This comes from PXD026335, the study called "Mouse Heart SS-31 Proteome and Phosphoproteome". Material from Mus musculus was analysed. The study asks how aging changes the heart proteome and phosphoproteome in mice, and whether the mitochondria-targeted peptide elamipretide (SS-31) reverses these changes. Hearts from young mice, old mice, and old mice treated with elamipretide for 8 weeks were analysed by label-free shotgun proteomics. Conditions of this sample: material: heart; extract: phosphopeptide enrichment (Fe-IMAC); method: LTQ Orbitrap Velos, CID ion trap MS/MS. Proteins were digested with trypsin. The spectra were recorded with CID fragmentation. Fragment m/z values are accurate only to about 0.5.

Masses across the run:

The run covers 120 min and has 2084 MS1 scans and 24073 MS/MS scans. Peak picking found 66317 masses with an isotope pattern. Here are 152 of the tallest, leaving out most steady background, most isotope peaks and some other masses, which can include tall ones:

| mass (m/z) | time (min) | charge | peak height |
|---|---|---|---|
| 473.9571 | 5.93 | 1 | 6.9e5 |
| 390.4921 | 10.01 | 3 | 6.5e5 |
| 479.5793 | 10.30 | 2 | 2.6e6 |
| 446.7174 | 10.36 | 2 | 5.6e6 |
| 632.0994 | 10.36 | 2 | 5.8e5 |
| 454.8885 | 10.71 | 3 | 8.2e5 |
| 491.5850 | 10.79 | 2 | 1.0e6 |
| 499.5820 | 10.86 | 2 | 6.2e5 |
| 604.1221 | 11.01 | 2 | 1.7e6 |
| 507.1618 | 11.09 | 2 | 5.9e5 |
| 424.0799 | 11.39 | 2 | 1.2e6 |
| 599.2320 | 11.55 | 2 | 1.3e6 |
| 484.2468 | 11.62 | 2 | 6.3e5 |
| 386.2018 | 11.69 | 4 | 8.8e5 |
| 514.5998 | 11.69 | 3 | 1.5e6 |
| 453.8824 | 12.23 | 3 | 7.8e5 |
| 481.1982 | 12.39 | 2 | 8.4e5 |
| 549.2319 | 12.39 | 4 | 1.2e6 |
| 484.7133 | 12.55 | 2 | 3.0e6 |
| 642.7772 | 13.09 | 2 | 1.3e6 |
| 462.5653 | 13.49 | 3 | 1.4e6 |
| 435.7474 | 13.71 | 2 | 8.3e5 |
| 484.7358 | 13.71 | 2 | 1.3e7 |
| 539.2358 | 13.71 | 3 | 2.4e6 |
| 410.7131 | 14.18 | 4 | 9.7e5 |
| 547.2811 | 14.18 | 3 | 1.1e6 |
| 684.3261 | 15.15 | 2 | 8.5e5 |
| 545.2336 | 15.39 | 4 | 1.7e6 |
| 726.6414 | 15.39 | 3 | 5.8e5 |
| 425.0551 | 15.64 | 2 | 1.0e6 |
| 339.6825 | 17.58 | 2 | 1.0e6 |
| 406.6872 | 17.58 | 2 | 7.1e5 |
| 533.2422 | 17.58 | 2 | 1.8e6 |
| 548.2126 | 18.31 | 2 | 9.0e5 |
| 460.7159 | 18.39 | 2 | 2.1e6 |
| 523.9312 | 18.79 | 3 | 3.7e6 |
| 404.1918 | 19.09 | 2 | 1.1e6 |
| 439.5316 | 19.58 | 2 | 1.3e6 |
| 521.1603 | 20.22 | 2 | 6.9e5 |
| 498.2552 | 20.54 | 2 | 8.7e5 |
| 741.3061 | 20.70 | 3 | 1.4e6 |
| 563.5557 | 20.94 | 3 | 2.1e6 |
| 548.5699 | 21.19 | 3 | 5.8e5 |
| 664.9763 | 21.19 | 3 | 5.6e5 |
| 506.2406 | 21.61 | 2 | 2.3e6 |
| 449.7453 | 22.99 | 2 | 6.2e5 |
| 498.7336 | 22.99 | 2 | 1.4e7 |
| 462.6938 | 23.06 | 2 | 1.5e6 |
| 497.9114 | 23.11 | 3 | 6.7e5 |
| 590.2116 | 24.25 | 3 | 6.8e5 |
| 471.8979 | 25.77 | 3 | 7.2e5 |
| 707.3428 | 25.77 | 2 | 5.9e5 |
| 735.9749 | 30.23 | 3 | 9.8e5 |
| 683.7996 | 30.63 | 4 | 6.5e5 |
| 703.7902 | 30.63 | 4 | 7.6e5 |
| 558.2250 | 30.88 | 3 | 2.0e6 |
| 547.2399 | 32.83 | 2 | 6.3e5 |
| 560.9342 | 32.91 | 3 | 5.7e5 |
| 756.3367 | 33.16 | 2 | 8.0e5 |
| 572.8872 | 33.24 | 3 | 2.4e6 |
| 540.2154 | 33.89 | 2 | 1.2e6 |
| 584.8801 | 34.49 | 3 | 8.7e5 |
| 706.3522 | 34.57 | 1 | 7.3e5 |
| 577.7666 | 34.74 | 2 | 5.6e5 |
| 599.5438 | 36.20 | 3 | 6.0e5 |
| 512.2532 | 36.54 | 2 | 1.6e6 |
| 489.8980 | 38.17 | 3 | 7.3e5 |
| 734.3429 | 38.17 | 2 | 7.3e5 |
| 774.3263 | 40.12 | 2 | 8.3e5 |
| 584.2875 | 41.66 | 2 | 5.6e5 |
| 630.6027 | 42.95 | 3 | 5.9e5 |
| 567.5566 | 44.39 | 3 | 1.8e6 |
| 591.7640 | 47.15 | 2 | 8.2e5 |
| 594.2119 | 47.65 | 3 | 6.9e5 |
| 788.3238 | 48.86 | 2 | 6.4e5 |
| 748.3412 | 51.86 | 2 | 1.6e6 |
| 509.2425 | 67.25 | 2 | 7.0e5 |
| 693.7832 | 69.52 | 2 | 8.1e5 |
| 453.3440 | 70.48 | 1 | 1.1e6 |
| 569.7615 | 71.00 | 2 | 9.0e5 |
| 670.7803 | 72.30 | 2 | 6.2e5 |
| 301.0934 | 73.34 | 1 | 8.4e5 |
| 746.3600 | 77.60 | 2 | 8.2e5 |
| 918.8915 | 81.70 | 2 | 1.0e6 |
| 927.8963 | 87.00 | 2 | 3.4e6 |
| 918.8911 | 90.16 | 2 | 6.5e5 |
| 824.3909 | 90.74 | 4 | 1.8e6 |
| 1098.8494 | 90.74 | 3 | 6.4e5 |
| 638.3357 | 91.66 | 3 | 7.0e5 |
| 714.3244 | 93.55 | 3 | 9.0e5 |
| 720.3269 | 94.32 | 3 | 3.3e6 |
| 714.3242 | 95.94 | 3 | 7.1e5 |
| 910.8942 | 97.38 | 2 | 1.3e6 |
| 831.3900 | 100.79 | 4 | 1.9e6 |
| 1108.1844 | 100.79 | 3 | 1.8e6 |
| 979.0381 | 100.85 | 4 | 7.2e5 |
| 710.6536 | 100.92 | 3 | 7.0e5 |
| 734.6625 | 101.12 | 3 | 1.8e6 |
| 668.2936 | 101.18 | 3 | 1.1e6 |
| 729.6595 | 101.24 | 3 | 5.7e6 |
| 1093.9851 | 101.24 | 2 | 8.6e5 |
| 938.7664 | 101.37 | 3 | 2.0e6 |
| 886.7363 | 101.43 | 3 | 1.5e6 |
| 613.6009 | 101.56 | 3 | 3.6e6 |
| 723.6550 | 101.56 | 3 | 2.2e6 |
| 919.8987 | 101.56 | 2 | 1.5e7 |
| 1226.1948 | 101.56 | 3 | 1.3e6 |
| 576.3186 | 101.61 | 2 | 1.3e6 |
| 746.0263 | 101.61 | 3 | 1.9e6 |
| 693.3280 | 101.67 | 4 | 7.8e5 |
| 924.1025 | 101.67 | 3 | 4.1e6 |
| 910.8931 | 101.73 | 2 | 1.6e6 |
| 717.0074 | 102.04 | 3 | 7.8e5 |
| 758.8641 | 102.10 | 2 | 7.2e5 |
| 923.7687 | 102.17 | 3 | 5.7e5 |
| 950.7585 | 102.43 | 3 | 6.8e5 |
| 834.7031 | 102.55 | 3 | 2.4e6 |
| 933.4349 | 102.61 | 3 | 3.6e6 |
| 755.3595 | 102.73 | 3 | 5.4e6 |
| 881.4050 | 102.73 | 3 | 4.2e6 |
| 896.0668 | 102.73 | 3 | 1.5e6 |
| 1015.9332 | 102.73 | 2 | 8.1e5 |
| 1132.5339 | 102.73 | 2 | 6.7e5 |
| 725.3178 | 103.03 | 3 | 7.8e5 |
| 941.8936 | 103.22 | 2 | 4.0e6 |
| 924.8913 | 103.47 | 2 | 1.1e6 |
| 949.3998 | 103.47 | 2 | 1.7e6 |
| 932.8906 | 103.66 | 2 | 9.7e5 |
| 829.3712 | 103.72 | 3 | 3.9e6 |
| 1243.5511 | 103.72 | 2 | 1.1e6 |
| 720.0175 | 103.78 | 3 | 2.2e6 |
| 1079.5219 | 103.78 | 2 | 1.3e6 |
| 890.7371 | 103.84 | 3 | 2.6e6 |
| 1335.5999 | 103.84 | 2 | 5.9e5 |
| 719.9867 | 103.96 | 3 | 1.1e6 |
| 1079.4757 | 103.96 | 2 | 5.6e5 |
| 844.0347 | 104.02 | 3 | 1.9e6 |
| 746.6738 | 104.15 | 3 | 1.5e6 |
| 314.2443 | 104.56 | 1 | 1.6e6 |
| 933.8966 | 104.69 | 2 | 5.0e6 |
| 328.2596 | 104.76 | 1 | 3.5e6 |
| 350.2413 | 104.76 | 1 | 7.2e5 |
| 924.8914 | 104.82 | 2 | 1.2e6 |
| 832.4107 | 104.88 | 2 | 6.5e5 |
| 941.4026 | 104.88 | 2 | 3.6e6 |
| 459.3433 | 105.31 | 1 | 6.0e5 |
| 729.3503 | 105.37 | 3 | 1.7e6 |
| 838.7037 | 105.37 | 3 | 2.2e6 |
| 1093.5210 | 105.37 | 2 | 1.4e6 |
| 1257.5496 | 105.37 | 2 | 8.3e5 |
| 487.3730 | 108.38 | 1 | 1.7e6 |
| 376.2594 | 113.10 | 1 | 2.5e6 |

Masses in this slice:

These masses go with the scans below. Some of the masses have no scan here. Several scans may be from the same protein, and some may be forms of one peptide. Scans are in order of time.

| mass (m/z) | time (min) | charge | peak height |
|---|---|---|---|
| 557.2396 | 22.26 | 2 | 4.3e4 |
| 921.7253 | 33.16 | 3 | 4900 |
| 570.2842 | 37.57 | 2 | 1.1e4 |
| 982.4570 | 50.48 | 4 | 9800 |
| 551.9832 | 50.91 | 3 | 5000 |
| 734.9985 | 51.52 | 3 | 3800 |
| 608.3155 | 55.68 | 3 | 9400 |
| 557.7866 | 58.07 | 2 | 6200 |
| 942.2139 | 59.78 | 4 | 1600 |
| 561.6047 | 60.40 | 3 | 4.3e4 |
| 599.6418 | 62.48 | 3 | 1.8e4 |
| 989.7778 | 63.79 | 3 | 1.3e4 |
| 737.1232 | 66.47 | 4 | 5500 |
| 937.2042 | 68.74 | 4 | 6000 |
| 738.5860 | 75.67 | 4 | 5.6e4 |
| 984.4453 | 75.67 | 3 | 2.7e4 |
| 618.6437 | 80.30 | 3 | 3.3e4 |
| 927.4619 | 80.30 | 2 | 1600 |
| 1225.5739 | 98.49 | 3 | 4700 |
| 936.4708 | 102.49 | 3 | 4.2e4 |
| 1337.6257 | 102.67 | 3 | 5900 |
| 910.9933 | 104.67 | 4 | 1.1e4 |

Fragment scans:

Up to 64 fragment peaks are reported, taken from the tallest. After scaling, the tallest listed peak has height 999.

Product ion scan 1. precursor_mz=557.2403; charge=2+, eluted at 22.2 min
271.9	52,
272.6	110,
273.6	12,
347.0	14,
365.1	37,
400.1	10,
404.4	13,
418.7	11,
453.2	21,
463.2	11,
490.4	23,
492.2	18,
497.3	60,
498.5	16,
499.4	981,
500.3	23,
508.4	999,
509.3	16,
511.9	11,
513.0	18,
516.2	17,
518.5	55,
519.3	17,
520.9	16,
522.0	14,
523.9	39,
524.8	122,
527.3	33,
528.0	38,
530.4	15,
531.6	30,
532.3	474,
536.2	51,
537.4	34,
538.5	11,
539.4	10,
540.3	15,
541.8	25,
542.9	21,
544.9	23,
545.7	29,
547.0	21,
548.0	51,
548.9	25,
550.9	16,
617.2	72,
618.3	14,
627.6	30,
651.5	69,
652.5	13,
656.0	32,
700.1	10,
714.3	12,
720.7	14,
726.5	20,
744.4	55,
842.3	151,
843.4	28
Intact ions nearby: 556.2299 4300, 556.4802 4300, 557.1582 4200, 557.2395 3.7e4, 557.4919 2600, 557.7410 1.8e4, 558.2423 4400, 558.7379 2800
Candidates:
  (pyro)-QPSS(ph)PGPQPR [0.70]
  (pyro)-QPS(ph)SPGPQPR [0.25]
The peaks do not settle the modification site.
Source protein: Alpha-1-syntrophin (Snta1, Q61234)
Assignments under the best match: 508.4: precursor-H3PO4++, 842.3: b(8)+, 617.2: b(6)+, 651.5: y(6)+, 497.3: y(4)+, 744.4: b(8)-H3PO4+, 365.1: b(4)-H3PO4+, 843.4: b(8)+ isotope, 498.5: y(4)+ isotope, 618.3: b(6)+ isotope, 652.5: y(6)+ isotope

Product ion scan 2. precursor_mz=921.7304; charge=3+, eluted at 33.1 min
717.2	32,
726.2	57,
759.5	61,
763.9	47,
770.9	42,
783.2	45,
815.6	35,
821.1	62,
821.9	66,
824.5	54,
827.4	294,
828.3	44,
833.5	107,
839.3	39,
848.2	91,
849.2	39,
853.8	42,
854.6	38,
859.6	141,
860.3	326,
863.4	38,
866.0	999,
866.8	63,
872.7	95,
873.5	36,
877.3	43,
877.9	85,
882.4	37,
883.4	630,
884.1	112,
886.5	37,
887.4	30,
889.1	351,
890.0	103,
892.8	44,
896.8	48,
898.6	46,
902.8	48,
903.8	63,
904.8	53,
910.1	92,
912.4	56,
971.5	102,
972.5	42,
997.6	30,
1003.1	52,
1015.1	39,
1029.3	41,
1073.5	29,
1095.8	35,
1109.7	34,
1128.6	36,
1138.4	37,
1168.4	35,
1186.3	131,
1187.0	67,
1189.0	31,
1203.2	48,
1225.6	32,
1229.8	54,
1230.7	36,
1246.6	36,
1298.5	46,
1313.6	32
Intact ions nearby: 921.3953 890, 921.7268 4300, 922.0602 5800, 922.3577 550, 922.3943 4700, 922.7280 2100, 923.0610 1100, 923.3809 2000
Candidates:
  APHSPESPGHSDNPQSS(ph)PDSLEASPR [0.85]
  APHSPESPGHSDNPQS(ph)SPDSLEASPR [0.10]
The peaks do not settle the modification site.
Source protein: PGC-1 and ERR-induced regulator in muscle protein 1 (Perm1, Q149B8)
Assignments under the best match: 866.0: y(24)+++, 883.4: y(16)++, 889.1: precursor-H3PO4+++, 860.3: b(9)+, 1186.3: y(22)++, 971.5: y(9)+, 848.2: b(17)-H3PO4++, 759.5: y(7)+, 972.5: y(9)+ isotope, 1138.4: y(10)+, 1225.6: y(11)+, 1313.6: b(13)+

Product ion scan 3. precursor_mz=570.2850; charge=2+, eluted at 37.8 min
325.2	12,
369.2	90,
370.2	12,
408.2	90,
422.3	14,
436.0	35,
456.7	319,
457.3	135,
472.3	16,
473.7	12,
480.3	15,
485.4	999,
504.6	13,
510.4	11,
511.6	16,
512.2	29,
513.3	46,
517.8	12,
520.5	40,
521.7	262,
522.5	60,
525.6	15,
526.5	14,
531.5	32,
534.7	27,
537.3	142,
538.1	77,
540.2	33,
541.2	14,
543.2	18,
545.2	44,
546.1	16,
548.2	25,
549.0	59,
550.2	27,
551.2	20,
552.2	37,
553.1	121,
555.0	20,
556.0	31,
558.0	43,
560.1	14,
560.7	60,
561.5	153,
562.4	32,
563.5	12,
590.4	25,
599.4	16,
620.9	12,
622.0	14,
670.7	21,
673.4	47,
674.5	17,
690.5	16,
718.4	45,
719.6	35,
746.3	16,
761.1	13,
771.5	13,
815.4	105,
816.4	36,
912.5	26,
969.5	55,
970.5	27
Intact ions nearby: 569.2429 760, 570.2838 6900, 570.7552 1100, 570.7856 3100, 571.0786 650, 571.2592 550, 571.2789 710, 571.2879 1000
Candidates:
  AVGPPPAT(ph)PPR [0.99]
Source protein: Striated muscle-specific serine/threonine-protein kinase (Speg, Q62407)
Assignments: 485.4: y(9)++, 456.7: y(8)++, 521.7: precursor-H3PO4++, 561.5: precursor-H2O++, 815.4: y(7)+, 369.2: y(3)+, 408.2: y(7)++ or y(8)-H3PO4++, 969.5: y(9)+, 673.4: b(8)-H3PO4+, 718.4: y(6)+, 816.4: y(7)+ isotope, 912.5: y(8)+, 590.4: b(7)+, 674.5: b(8)-H3PO4+ isotope, 370.2: y(3)+ isotope

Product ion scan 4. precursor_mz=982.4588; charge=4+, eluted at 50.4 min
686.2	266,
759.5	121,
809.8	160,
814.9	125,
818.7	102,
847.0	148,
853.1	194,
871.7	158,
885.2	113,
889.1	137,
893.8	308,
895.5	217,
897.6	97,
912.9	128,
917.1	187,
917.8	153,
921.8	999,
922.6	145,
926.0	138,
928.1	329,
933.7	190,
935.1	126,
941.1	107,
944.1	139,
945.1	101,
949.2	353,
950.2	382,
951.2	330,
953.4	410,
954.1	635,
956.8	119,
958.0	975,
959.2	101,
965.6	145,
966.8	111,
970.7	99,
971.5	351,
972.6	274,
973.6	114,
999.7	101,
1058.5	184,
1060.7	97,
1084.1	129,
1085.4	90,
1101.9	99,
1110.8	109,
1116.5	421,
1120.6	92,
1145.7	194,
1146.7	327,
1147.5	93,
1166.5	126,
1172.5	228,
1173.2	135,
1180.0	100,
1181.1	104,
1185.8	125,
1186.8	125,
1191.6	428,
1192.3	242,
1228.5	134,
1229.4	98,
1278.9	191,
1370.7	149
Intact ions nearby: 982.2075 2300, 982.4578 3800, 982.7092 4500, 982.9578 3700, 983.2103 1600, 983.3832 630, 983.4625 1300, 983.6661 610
Candidates:
  LLQGPAPSSPSKAPHSPES(ph)PGHSDNPQSSPDSLEASPR picked at isotope +1 [0.30]
  LLQGPAPSS(ph)PSKAPHSPESPGHSDNPQSSPDSLEASPR picked at isotope +1 [0.25]
  LLQGPAPSSPSKAPHS(ph)PESPGHSDNPQSSPDSLEASPR picked at isotope +1 [0.25]
  LLQGPAPS(ph)SPSKAPHSPESPGHSDNPQSSPDSLEASPR picked at isotope +1 [0.10]
The peaks do not settle the modification site.
Source protein: PGC-1 and ERR-induced regulator in muscle protein 1 (Perm1, Q149B8)
Assignments under the best match: 921.8: y(26)+++, 958.0: precursor-H3PO4++++, 1191.6: y(35)+++, 1116.5: y(32)+++, 953.4: b(29)-H3PO4+++ or y(9)-H2O+, 971.5: y(9)+, 928.1: b(27)+++, 1146.7: b(12)-NH3+, 972.6: y(9)+ isotope, 1172.5: y(34)+++ or b(24)-H3PO4++, 1145.7: y(11)+, 1278.9: b(25)++, 1058.5: y(10)+, 1370.7: y(13)+, 926.0: b(19)-H3PO4++, 759.5: y(7)+, 1147.5: b(12)-NH3+ isotope, 1120.6: b(22)++

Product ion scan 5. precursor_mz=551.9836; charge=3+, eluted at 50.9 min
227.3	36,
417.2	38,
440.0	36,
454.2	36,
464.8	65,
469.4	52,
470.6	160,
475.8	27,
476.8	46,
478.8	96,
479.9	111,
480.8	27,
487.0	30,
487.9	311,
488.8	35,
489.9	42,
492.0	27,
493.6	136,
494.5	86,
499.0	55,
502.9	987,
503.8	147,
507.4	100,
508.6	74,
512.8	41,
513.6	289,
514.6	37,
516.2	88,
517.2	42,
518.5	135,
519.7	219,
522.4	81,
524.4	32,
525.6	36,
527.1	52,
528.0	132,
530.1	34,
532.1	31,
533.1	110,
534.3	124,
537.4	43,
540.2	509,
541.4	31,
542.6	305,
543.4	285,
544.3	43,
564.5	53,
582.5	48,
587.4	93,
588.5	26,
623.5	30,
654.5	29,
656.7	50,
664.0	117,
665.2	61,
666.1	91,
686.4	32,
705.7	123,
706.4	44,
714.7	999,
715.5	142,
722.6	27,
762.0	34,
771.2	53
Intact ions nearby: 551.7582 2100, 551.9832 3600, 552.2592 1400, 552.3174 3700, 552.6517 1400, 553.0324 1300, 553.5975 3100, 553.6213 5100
Candidates:
  ILTGKS(ph)PPPTLPKPK [0.95]
Source protein: Xin actin-binding repeat-containing protein 2 (Xirp2, Q4U4S6)
Assignments: 714.7: y(13)++, 487.9: y(9)++ or b(10)-H3PO4++, 519.7: precursor-H3PO4+++, 664.0: y(12)++, 478.8: y(9)-H2O++, 522.4: y(10)-H3PO4++, 469.4: y(4)+

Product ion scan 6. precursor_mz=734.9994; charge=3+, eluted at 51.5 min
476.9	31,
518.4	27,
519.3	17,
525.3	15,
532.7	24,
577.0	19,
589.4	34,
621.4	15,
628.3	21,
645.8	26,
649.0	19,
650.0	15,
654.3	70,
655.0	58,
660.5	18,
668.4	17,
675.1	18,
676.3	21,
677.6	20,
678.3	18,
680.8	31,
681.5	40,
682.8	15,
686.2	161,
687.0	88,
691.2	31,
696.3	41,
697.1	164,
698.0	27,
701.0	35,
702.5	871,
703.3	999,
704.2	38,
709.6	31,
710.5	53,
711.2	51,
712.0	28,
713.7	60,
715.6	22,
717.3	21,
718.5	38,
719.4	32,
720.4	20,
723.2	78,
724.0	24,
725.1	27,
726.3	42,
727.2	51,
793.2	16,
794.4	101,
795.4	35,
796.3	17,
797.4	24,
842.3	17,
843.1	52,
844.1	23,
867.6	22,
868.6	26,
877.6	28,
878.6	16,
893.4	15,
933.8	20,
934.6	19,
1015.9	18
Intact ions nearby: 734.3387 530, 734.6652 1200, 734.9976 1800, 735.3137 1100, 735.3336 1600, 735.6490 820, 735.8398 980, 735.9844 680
Candidates:
  LEKM(ox)PS(ph)IPEEPEHGDLER picked at isotope +1 [0.99]
Source protein: Striated muscle-specific serine/threonine-protein kinase (Speg, Q62407)
Assignments: 697.1: y(17)+++, 794.4: y(13)++, 726.3: y(6)+, 589.4: y(5)+, 518.4: b(4)+, 797.4: b(7)-H3PO4+

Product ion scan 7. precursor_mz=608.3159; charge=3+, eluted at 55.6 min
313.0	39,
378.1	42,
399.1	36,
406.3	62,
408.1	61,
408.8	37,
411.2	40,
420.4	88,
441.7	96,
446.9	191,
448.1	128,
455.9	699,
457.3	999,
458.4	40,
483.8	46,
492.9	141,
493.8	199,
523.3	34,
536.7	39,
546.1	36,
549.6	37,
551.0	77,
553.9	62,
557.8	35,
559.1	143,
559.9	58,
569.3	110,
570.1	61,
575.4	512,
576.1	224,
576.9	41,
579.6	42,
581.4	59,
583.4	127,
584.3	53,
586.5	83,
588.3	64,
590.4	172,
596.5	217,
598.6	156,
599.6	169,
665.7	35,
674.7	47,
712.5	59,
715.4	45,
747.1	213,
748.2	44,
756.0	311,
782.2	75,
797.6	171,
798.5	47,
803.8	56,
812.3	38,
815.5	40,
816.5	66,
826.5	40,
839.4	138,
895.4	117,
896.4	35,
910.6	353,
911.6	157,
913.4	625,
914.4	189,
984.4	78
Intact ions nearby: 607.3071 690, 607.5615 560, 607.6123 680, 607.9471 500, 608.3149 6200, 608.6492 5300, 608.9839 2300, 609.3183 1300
Candidates:
  AKIPGTGTLAPTAS(ph)VSGSK [0.70]
  AKIPGTGTLAPTASVS(ph)GSK [0.15]
  AKIPGTGTLAPTASVSGS(ph)K [0.10]
The peaks do not settle the modification site.
Source protein: Reticulon-2 (Rtn2, O70622)
Assignments under the best match: 457.3: y(9)++, 455.9: b(10)++, 913.4: y(9)+, 575.4: precursor-H3PO4+++, 910.6: b(10)+, 756.0: y(16)++, 446.9: b(10)-H2O++, 914.4: y(9)+ isotope, 590.4: b(13)++, 599.6: y(12)++, 911.6: b(10)+ isotope, 492.9: y(10)++, 839.4: b(9)+, 895.4: y(9)-H2O+, 420.4: b(9)++, 984.4: y(10)+, 551.0: y(12)-H3PO4++, 816.5: y(8)+, 674.7: b(15)-H3PO4++, 715.4: y(7)+, 378.1: y(4)+, 815.5: y(9)-H3PO4+, 896.4: y(9)-H2O+ isotope

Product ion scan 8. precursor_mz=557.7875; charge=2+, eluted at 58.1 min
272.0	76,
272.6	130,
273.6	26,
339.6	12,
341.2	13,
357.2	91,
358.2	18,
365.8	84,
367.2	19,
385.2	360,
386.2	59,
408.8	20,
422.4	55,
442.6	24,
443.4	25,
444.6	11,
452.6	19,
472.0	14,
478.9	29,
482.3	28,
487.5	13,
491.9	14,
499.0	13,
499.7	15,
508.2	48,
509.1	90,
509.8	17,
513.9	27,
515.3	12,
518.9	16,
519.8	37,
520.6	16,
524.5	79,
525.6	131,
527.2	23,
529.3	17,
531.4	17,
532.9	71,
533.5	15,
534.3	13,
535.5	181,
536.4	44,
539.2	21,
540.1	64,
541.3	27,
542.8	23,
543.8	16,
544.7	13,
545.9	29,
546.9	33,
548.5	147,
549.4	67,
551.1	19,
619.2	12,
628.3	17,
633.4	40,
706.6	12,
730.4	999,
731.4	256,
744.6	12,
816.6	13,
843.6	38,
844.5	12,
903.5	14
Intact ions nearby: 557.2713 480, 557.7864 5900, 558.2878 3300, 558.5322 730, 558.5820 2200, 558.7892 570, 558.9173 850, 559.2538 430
Candidates:
  SALLPPPS(ph)PR [0.99]
Source protein: Striated muscle-specific serine/threonine-protein kinase (Speg, Q62407)
Assignments: 730.4: y(6)+, 385.2: b(4)+, 731.4: y(6)+ isotope, 535.5: y(5)-H3PO4+, 272.6: y(2)+ or b(3)+, 509.1: precursor-H3PO4++, 365.8: y(6)++, 386.2: b(4)+ isotope, 633.4: y(5)+, 478.9: y(8)++, 482.3: b(5)+

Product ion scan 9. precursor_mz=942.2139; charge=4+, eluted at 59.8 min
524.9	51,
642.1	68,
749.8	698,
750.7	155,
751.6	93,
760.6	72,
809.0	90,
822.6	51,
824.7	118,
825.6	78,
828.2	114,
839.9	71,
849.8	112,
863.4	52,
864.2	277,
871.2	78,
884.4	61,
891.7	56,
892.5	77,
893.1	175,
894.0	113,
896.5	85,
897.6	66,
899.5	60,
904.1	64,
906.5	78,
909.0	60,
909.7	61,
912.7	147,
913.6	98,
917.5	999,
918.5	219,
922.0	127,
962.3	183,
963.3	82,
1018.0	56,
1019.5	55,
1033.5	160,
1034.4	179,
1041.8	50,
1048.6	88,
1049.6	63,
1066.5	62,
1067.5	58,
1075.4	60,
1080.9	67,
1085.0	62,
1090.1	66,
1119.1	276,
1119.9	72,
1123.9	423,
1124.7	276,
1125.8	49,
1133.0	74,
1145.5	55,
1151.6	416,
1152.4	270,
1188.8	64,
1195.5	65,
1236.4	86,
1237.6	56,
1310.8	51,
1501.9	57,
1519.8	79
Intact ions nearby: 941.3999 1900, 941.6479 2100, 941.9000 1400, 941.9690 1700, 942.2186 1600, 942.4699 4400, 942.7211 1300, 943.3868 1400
Candidates:
  S(ph)PEPSAVTSRDSPQPPEPQPVPEKVPEPKPEPVR picked at isotope +1 [0.45]
  SPEPSAVTSRDS(ph)PQPPEPQPVPEKVPEPKPEPVR picked at isotope +1 [0.30]
  SPEPS(ph)AVTSRDSPQPPEPQPVPEKVPEPKPEPVR picked at isotope +1 [0.05]
  SPEPSAVTS(ph)RDSPQPPEPQPVPEKVPEPKPEPVR picked at isotope +1 [0.05]
  anything else [0.15]
The peaks do not settle the modification site.
Source protein: Striated muscle-specific serine/threonine-protein kinase (Speg, Q62407)
Assignments under the best match: 917.5: precursor-H3PO4++++, 749.8: y(20)+++, 1123.9: y(20)++, 962.3: y(17)++, 1034.4: b(19)++ or b(20)-H3PO4++, 824.7: y(22)+++, 849.8: y(15)++, 1048.6: y(9)+, 1236.4: y(22)++, 1519.8: b(14)+, 1049.6: y(9)+ isotope, 1501.9: y(13)+, 822.6: y(7)+, 524.9: y(9)++

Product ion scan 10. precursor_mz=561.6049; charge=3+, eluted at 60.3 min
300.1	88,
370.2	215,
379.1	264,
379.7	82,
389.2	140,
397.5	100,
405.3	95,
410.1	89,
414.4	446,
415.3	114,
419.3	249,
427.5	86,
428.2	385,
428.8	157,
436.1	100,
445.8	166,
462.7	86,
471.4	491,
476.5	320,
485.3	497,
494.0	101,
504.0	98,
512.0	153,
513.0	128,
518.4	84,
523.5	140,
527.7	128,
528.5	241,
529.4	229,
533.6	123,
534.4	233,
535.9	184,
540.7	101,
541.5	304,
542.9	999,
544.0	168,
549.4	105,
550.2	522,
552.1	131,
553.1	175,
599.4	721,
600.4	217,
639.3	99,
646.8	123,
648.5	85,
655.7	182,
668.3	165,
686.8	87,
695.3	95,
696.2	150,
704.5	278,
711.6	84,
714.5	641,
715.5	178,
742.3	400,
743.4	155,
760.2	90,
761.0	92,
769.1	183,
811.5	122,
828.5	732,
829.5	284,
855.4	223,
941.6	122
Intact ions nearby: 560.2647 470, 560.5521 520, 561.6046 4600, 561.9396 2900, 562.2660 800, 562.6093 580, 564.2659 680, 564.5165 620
Candidates:
  S(ph)RSTTELNDPLIEK [0.40]
  SRS(ph)TTELNDPLIEK [0.40]
  SRST(ph)TELNDPLIEK [0.10]
The peaks do not settle the modification site.
Source protein: LIM domain only 7 (Lmo7, A0AAQ4VMW3)
Assignments under the best match: 542.9: b(9)++, 828.5: y(7)+, 599.4: y(5)+, 714.5: y(6)+, 485.3: b(8)++, 471.4: y(8)++, 742.3: b(6)+, 428.2: b(7)++, 829.5: y(7)+ isotope, 704.5: b(12)++, 855.4: b(7)+, 600.4: y(5)+ isotope, 535.9: y(9)++, 769.1: b(13)++, 715.5: y(6)+ isotope, 743.4: b(6)+ isotope, 389.2: y(3)+, 941.6: y(8)+, 494.0: b(9)-H3PO4++

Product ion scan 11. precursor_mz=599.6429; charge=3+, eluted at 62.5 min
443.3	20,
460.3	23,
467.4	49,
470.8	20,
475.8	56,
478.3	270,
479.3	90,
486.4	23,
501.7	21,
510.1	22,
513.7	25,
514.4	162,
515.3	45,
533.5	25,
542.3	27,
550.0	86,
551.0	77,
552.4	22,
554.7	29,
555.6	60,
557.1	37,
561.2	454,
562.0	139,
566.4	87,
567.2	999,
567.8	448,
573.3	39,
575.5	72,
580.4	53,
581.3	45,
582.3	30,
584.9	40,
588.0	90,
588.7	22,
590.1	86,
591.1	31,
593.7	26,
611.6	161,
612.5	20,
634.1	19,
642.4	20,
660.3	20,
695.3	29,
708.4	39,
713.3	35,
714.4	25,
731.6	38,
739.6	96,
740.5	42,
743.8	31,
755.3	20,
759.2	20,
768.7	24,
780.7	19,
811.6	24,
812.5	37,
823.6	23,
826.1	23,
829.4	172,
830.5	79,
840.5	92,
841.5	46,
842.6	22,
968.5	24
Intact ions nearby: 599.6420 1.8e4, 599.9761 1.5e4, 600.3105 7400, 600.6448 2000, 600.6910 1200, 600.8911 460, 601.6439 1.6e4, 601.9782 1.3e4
Candidates:
  RLPFPQTKPSS(ph)PSFK [0.60]
  RLPFPQTKPS(ph)SPSFK [0.35]
The peaks do not settle the modification site.
Source protein: Xin actin-binding repeat-containing protein 2 (Xirp2, Q4U4S6)
Assignments under the best match: 567.2: precursor-H3PO4+++, 567.8: b(10)-H2O++, 478.3: y(4)+, 829.4: y(7)+, 514.4: b(4)+, 611.6: b(11)-H3PO4++ or b(5)+, 739.6: b(6)+, 840.5: b(7)+, 830.5: y(7)+ isotope, 841.5: b(7)+ isotope, 515.3: b(4)+ isotope, 740.5: b(6)+ isotope, 460.3: y(4)-H2O+

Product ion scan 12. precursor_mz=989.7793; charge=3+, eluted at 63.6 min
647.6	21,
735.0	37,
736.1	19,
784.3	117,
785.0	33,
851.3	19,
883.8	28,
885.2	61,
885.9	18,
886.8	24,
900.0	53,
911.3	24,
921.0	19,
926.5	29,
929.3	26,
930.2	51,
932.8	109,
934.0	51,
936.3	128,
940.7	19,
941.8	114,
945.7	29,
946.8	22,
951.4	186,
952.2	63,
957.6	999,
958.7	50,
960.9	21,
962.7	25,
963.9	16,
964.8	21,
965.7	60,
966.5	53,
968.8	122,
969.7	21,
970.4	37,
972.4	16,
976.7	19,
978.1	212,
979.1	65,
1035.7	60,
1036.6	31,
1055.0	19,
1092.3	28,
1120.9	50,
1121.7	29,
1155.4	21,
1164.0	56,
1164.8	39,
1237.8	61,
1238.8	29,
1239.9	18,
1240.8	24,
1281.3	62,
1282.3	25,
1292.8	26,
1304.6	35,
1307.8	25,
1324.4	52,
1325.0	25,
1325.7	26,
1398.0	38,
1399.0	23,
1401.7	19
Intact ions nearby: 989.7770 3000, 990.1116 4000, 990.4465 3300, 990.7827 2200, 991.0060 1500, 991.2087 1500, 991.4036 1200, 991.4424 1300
Candidates:
  ATFSSM(ox)SGLDSVSDSGEGRGS(ph)PLREVSR [0.65]
  ATFSSM(ox)SGLDSVSDS(ph)GEGRGSPLREVSR [0.20]
  ATFSSM(ox)SGLDSVSDSGEGRGSPLREVS(ph)R [0.10]
The peaks do not settle the modification site.
Source protein: LIM domain only 7 (Lmo7, A0AAQ4VMW3)
Assignments under the best match: 957.6: precursor-H3PO4+++, 978.1: y(18)++, 784.3: y(14)++, 932.8: y(26)+++, 1164.0: y(22)++, 735.0: y(14)-H3PO4++, 1401.7: b(14)+

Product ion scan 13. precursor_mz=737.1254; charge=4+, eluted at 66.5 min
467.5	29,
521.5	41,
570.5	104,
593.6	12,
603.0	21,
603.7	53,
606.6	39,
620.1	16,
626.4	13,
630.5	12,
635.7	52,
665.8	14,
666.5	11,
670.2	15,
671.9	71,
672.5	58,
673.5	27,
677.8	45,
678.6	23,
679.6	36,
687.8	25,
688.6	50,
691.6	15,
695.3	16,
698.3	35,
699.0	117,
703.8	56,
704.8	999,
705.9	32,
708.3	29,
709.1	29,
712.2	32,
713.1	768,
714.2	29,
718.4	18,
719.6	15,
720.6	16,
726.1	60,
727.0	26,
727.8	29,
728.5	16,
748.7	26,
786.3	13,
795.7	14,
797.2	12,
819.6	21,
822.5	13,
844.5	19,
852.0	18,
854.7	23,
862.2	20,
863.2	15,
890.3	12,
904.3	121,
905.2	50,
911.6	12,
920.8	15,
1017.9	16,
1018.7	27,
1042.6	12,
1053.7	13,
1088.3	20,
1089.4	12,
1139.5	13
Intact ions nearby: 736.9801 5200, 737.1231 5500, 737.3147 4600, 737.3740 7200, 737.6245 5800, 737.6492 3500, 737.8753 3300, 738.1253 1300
Candidates:
  AALHVVSKPVQEVHPDVPMAS(ph)PNVSTR [0.85]
  AALHVVSKPVQEVHPDVPMASPNVS(ph)TR [0.10]
The peaks do not settle the modification site.
Source protein: PGC-1 and ERR-induced regulator in muscle protein 1 (Perm1, Q149B8)
Assignments under the best match: 713.1: precursor-H3PO4++++, 904.3: b(17)++, 748.7: b(14)++, 854.7: b(16)++

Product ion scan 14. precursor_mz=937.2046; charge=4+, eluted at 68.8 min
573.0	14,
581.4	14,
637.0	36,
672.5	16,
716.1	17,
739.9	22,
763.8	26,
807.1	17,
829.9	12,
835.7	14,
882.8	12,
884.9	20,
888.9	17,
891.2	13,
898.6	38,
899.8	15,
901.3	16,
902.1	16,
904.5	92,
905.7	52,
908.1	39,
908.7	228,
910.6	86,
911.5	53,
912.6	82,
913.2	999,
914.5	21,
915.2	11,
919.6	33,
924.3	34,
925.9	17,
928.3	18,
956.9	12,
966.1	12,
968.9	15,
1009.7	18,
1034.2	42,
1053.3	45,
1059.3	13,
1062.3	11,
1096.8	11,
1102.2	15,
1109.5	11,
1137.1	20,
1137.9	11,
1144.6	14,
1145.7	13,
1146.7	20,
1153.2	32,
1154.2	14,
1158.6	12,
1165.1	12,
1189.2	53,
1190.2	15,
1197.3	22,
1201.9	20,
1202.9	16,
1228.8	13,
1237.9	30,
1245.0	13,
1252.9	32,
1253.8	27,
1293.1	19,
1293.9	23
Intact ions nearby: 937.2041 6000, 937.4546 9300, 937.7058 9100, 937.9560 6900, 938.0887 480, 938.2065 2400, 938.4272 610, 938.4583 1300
Candidates:
  RTPLPSEEPHQASLSSTLQRPSSLSSQQSWS(ph)TR [0.25]
  RTPLPSEEPHQASLSSTLQRPSSLSSQQS(ph)WSTR [0.25]
  RTPLPSEEPHQASLSSTLQRPSSLSS(ph)QQSWSTR [0.10]
  RTPLPSEEPHQASLSSTLQRPSSLSSQQSWST(ph)R [0.10]
  anything else [0.30]
The peaks do not settle the modification site.
Source protein: LIM domain only 7 (Lmo7, A0AAQ4VMW3), if the peptide is right
Assignments under the best match: 912.6: precursor-H3PO4++++, 1053.3: y(19)-H3PO4++, 637.0: b(11)++, 1252.9: y(23)-H3PO4++, 1153.2: y(21)-H3PO4++, 1237.9: y(22)++

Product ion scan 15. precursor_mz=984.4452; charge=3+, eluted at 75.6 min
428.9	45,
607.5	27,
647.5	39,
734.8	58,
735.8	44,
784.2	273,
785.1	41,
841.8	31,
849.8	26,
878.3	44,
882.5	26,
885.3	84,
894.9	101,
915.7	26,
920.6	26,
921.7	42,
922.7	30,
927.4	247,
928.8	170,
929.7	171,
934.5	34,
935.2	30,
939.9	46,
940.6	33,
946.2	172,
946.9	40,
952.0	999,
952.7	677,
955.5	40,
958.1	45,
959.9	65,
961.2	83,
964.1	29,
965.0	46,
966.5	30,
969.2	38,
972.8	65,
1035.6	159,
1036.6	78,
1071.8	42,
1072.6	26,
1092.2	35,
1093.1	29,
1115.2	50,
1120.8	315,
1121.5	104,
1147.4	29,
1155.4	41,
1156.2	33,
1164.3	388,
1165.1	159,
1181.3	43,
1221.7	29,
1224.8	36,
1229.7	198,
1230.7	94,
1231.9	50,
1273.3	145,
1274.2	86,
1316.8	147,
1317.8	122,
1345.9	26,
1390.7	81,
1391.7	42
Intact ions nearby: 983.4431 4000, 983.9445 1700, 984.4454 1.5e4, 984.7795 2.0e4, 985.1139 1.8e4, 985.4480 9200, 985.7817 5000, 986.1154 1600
Candidates:
  ATFSSMSGLDSVSDSGEGRGS(ph)PLREVSR [0.85]
  ATFSSMSGLDSVSDS(ph)GEGRGSPLREVSR [0.05]
The peaks do not settle the modification site.
Source protein: LIM domain only 7 (Lmo7, A0AAQ4VMW3)
Assignments under the best match: 952.0: precursor-H3PO4+++, 1164.3: y(22)++, 1120.8: y(21)++, 784.2: y(14)++, 927.4: b(19)-H2O++ or y(26)+++, 1229.7: y(23)++, 1035.6: y(19)++, 1316.8: y(25)++, 1273.3: y(24)++, 885.3: y(16)++ or y(17)-H3PO4++, 961.2: y(27)+++, 734.8: y(14)-H3PO4++, 1115.2: y(22)-H3PO4++, 965.0: b(20)++, 1071.8: y(21)-H3PO4++, 1092.2: y(20)++, 934.5: y(17)++, 882.5: b(9)+

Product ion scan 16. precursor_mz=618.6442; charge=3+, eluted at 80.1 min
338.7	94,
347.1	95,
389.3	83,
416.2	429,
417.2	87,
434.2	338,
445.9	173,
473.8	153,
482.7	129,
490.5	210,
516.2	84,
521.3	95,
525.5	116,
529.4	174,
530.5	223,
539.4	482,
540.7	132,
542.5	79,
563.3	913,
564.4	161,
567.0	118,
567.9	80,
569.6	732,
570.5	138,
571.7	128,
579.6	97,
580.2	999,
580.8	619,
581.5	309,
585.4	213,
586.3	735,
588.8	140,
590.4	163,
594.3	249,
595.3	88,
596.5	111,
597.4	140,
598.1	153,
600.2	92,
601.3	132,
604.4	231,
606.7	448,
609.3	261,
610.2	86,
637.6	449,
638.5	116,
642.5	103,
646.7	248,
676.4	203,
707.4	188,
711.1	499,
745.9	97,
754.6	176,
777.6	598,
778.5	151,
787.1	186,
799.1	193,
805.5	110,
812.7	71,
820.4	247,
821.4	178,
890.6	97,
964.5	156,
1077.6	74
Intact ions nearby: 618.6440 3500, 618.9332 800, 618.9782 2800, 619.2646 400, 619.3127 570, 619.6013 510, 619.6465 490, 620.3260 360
Candidates:
  TRPPS(ph)PTFITIESTAR [0.85]
  TRPPSPT(ph)FITIESTAR [0.10]
The peaks do not settle the modification site.
Source protein: Xin actin-binding repeat-containing protein 2 (Xirp2, Q4U4S6)
Assignments under the best match: 563.3: y(5)+, 586.3: precursor-H3PO4+++, 569.6: y(10)++, 580.8: b(10)-H2O++, 777.6: y(7)+, 711.1: b(12)++, 539.4: b(9)++, 637.6: b(11)-H2O++, 434.2: y(4)+, 646.7: b(11)++, 490.5: b(9)-H3PO4++, 676.4: y(6)+, 799.1: y(14)++, 754.6: b(13)++, 445.9: y(8)++, 564.4: y(5)+ isotope, 964.5: b(8)+, 778.5: y(7)+ isotope, 597.4: b(11)-H3PO4++, 601.3: b(5)-H2O+, 482.7: b(8)++, 890.6: y(8)+, 521.3: b(5)-H3PO4+, 347.1: y(3)+, 1077.6: b(9)+

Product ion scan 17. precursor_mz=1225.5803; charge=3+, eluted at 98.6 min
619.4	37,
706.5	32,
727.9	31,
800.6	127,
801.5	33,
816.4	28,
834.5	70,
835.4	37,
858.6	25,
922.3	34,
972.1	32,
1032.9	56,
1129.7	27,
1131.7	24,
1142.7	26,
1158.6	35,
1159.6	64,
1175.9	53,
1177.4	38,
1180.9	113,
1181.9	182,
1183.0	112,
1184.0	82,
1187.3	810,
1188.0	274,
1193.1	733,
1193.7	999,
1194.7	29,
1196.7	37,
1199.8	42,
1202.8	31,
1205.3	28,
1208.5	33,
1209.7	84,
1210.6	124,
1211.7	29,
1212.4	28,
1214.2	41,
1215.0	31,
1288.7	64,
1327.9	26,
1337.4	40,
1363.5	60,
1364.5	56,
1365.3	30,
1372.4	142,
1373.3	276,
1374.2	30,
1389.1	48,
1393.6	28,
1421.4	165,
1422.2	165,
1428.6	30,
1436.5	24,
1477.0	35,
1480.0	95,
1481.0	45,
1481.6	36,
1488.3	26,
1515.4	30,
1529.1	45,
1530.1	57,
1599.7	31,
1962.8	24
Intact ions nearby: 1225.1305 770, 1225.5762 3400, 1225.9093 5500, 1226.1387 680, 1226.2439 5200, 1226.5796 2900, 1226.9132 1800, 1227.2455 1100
Candidates:
  (pyro)-QSPWHSQPAGVYAS(ph)SSVQDFSRPPPQLLSTSNR [0.40]
  (pyro)-QSPWHSQPAGVYASS(ph)SVQDFSRPPPQLLSTSNR [0.25]
  (pyro)-QSPWHSQPAGVYASSS(ph)VQDFSRPPPQLLSTSNR [0.15]
  (pyro)-QSPWHSQPAGVY(ph)ASSSVQDFSRPPPQLLSTSNR [0.05]
The peaks do not settle the modification site.
Source protein: LIM domain only 7 (Lmo7, A0AAQ4VMW3)
Assignments under the best match: 1193.1: precursor-H3PO4+++, 1421.4: y(26)++, 1372.4: y(26)-H3PO4++ or y(25)++, 800.6: y(14)++, 1480.0: y(28)-H3PO4++, 1209.7: y(11)+, 834.5: b(7)+, 1337.4: y(24)++, 835.4: b(7)+ isotope, 619.4: b(5)+, 1158.6: b(11)+, 922.3: y(16)++, 816.4: b(7)-H2O+

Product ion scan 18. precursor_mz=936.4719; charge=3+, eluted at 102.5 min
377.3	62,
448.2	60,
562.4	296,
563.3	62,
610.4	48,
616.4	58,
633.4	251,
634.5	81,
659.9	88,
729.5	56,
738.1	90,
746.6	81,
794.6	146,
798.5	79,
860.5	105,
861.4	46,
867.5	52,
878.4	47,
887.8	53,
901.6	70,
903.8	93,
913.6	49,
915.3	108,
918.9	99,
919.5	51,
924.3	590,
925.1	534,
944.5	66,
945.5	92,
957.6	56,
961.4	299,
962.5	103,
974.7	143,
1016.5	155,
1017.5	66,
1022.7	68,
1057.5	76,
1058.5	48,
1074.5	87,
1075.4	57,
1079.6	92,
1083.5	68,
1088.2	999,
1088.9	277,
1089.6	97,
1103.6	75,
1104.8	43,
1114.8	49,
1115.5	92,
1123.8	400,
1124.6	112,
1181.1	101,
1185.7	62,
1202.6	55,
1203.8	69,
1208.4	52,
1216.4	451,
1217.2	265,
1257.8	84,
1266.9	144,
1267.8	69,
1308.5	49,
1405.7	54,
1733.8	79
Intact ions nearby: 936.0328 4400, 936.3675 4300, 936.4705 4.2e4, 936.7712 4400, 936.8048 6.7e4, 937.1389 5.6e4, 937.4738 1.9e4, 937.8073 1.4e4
Candidates:
  (fo)-FAAEHTIFASNTSSLQITNIANATTR [0.70]
  anything else [0.30]
Source protein: Hydroxyacyl-coenzyme A dehydrogenase, mitochondrial (Hadh, Q61425), if the peptide is right
Assignments: 1088.2: b(20)++, 924.3: b(17)++, 1216.4: b(23)++, 1123.8: b(21)++, 961.4: y(9)+, 562.4: y(5)+, 633.4: y(6)+, 1016.5: b(9)+, 794.6: b(15)-H2O++, 1266.9: b(24)++, 974.7: b(18)++, 915.3: b(17)-H2O++, 860.5: y(8)+, 962.5: y(9)+ isotope, 1181.1: y(22)++ or b(22)++, 945.5: b(8)+, 738.1: b(14)-H2O++, 659.9: b(12)++, 1074.5: y(10)+, 1257.8: b(24)-H2O++, 746.6: y(7)+ or b(14)++, 634.5: y(6)+ isotope, 1733.8: b(16)+, 798.5: b(7)+, 944.5: y(9)-NH3+, 1017.5: b(9)+ isotope, 377.3: y(3)+, 563.3: y(5)+ isotope, 1185.7: y(11)-NH3+, 448.2: y(4)+, 616.4: y(6)-NH3+, 1075.4: y(10)+ isotope, 729.5: y(7)-NH3+, 1202.6: y(11)+, 1405.7: b(13)+, 867.5: b(16)++, 861.4: y(8)+ isotope

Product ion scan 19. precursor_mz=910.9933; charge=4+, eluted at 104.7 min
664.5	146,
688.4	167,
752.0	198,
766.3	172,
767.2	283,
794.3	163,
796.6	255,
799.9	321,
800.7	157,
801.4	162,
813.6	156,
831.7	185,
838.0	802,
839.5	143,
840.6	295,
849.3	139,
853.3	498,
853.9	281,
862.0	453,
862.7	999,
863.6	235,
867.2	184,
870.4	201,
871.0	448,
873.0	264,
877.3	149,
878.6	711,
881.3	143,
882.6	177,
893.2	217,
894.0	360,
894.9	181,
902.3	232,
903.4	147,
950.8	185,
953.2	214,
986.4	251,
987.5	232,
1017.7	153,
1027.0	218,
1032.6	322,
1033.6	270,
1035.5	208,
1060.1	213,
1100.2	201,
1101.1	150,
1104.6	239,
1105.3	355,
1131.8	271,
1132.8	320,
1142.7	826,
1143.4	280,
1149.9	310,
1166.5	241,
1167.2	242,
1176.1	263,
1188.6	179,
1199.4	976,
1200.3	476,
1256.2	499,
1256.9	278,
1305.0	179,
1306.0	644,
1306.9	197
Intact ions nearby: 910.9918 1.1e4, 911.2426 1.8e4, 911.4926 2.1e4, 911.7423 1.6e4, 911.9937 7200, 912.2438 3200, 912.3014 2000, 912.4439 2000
Candidates: unidentified

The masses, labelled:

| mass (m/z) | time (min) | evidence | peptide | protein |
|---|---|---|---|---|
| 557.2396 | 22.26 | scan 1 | (pyro)-QPSS(ph)PGPQPR (site uncertain) | Snta1 |
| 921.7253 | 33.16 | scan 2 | APHSPESPGHSDNPQSS(ph)PDSLEASPR (site uncertain) | Perm1 |
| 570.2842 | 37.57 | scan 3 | AVGPPPAT(ph)PPR | Speg |
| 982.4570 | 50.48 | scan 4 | LLQGPAPSSPSKAPHSPES(ph)PGHSDNPQSSPDSLEASPR picked at isotope +1 (site uncertain) | Perm1 |
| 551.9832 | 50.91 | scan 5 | ILTGKS(ph)PPPTLPKPK | Xirp2 |
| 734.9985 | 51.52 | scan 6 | LEKM(ox)PS(ph)IPEEPEHGDLER picked at isotope +1 | Speg |
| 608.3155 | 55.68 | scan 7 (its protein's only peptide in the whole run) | AKIPGTGTLAPTAS(ph)VSGSK (site uncertain) | Rtn2 (rests on one peptide) |
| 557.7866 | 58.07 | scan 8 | SALLPPPS(ph)PR | Speg |
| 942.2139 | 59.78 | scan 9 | S(ph)PEPSAVTSRDSPQPPEPQPVPEKVPEPKPEPVR picked at isotope +1 (site uncertain) | Speg |
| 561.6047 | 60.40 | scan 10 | S(ph)RSTTELNDPLIEK (site uncertain) | Lmo7 |
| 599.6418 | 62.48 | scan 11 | RLPFPQTKPSS(ph)PSFK (site uncertain) | Xirp2 |
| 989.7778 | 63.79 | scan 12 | ATFSSM(ox)SGLDSVSDSGEGRGS(ph)PLREVSR (site uncertain) | Lmo7 |
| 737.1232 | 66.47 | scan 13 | AALHVVSKPVQEVHPDVPMAS(ph)PNVSTR (site uncertain) | Perm1 |
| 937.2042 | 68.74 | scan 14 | RTPLPSEEPHQASLSSTLQRPSSLSSQQSWS(ph)TR (only a guess) | Lmo7, if the peptide is right |
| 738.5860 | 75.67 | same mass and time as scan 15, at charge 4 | ATFSSMSGLDSVSDSGEGRGS(ph)PLREVSR (site uncertain) | Lmo7 |
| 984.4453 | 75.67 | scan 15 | ATFSSMSGLDSVSDSGEGRGS(ph)PLREVSR (site uncertain) | Lmo7 |
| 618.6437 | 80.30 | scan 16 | TRPPS(ph)PTFITIESTAR (site uncertain) | Xirp2 |
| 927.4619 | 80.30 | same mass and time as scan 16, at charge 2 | TRPPS(ph)PTFITIESTAR (site uncertain) | Xirp2 |
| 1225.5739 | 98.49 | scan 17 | (pyro)-QSPWHSQPAGVYAS(ph)SSVQDFSRPPPQLLSTSNR (site uncertain) | Lmo7 |
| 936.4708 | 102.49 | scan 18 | (fo)-FAAEHTIFASNTSSLQITNIANATTR (uncertain) | Hadh, if the peptide is right |
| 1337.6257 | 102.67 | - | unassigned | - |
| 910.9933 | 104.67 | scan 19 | unassigned | - |

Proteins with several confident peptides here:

- Scans 2, 4 and 13: 3 peptides of PGC-1 and ERR-induced regulator in muscle protein 1 (Perm1, Q149B8). These scans cover residues 141-178 and 269-295 of its 807 residues.
- Scans 3, 6, 8 and 9: 4 peptides of Striated muscle-specific serine/threonine-protein kinase (Speg, Q62407). These scans cover residues 309-318, 1172-1189, 2196-2229 and 2840-2850 of its 3262 residues.
- Scans 5, 11 and 16: 3 peptides of Xin actin-binding repeat-containing protein 2 (Xirp2, Q4U4S6). These scans cover residues 2155-2169, 2435-2449 and 2856-2871 of its 3784 residues.
- Scans 10, 12, 15 and 17: 3 peptides of LIM domain only 7 (Lmo7, A0AAQ4VMW3). These scans cover residues 1000-1027, 1458-1471 and 1561-1593 of its 1713 residues. Scan 14 may belong here too.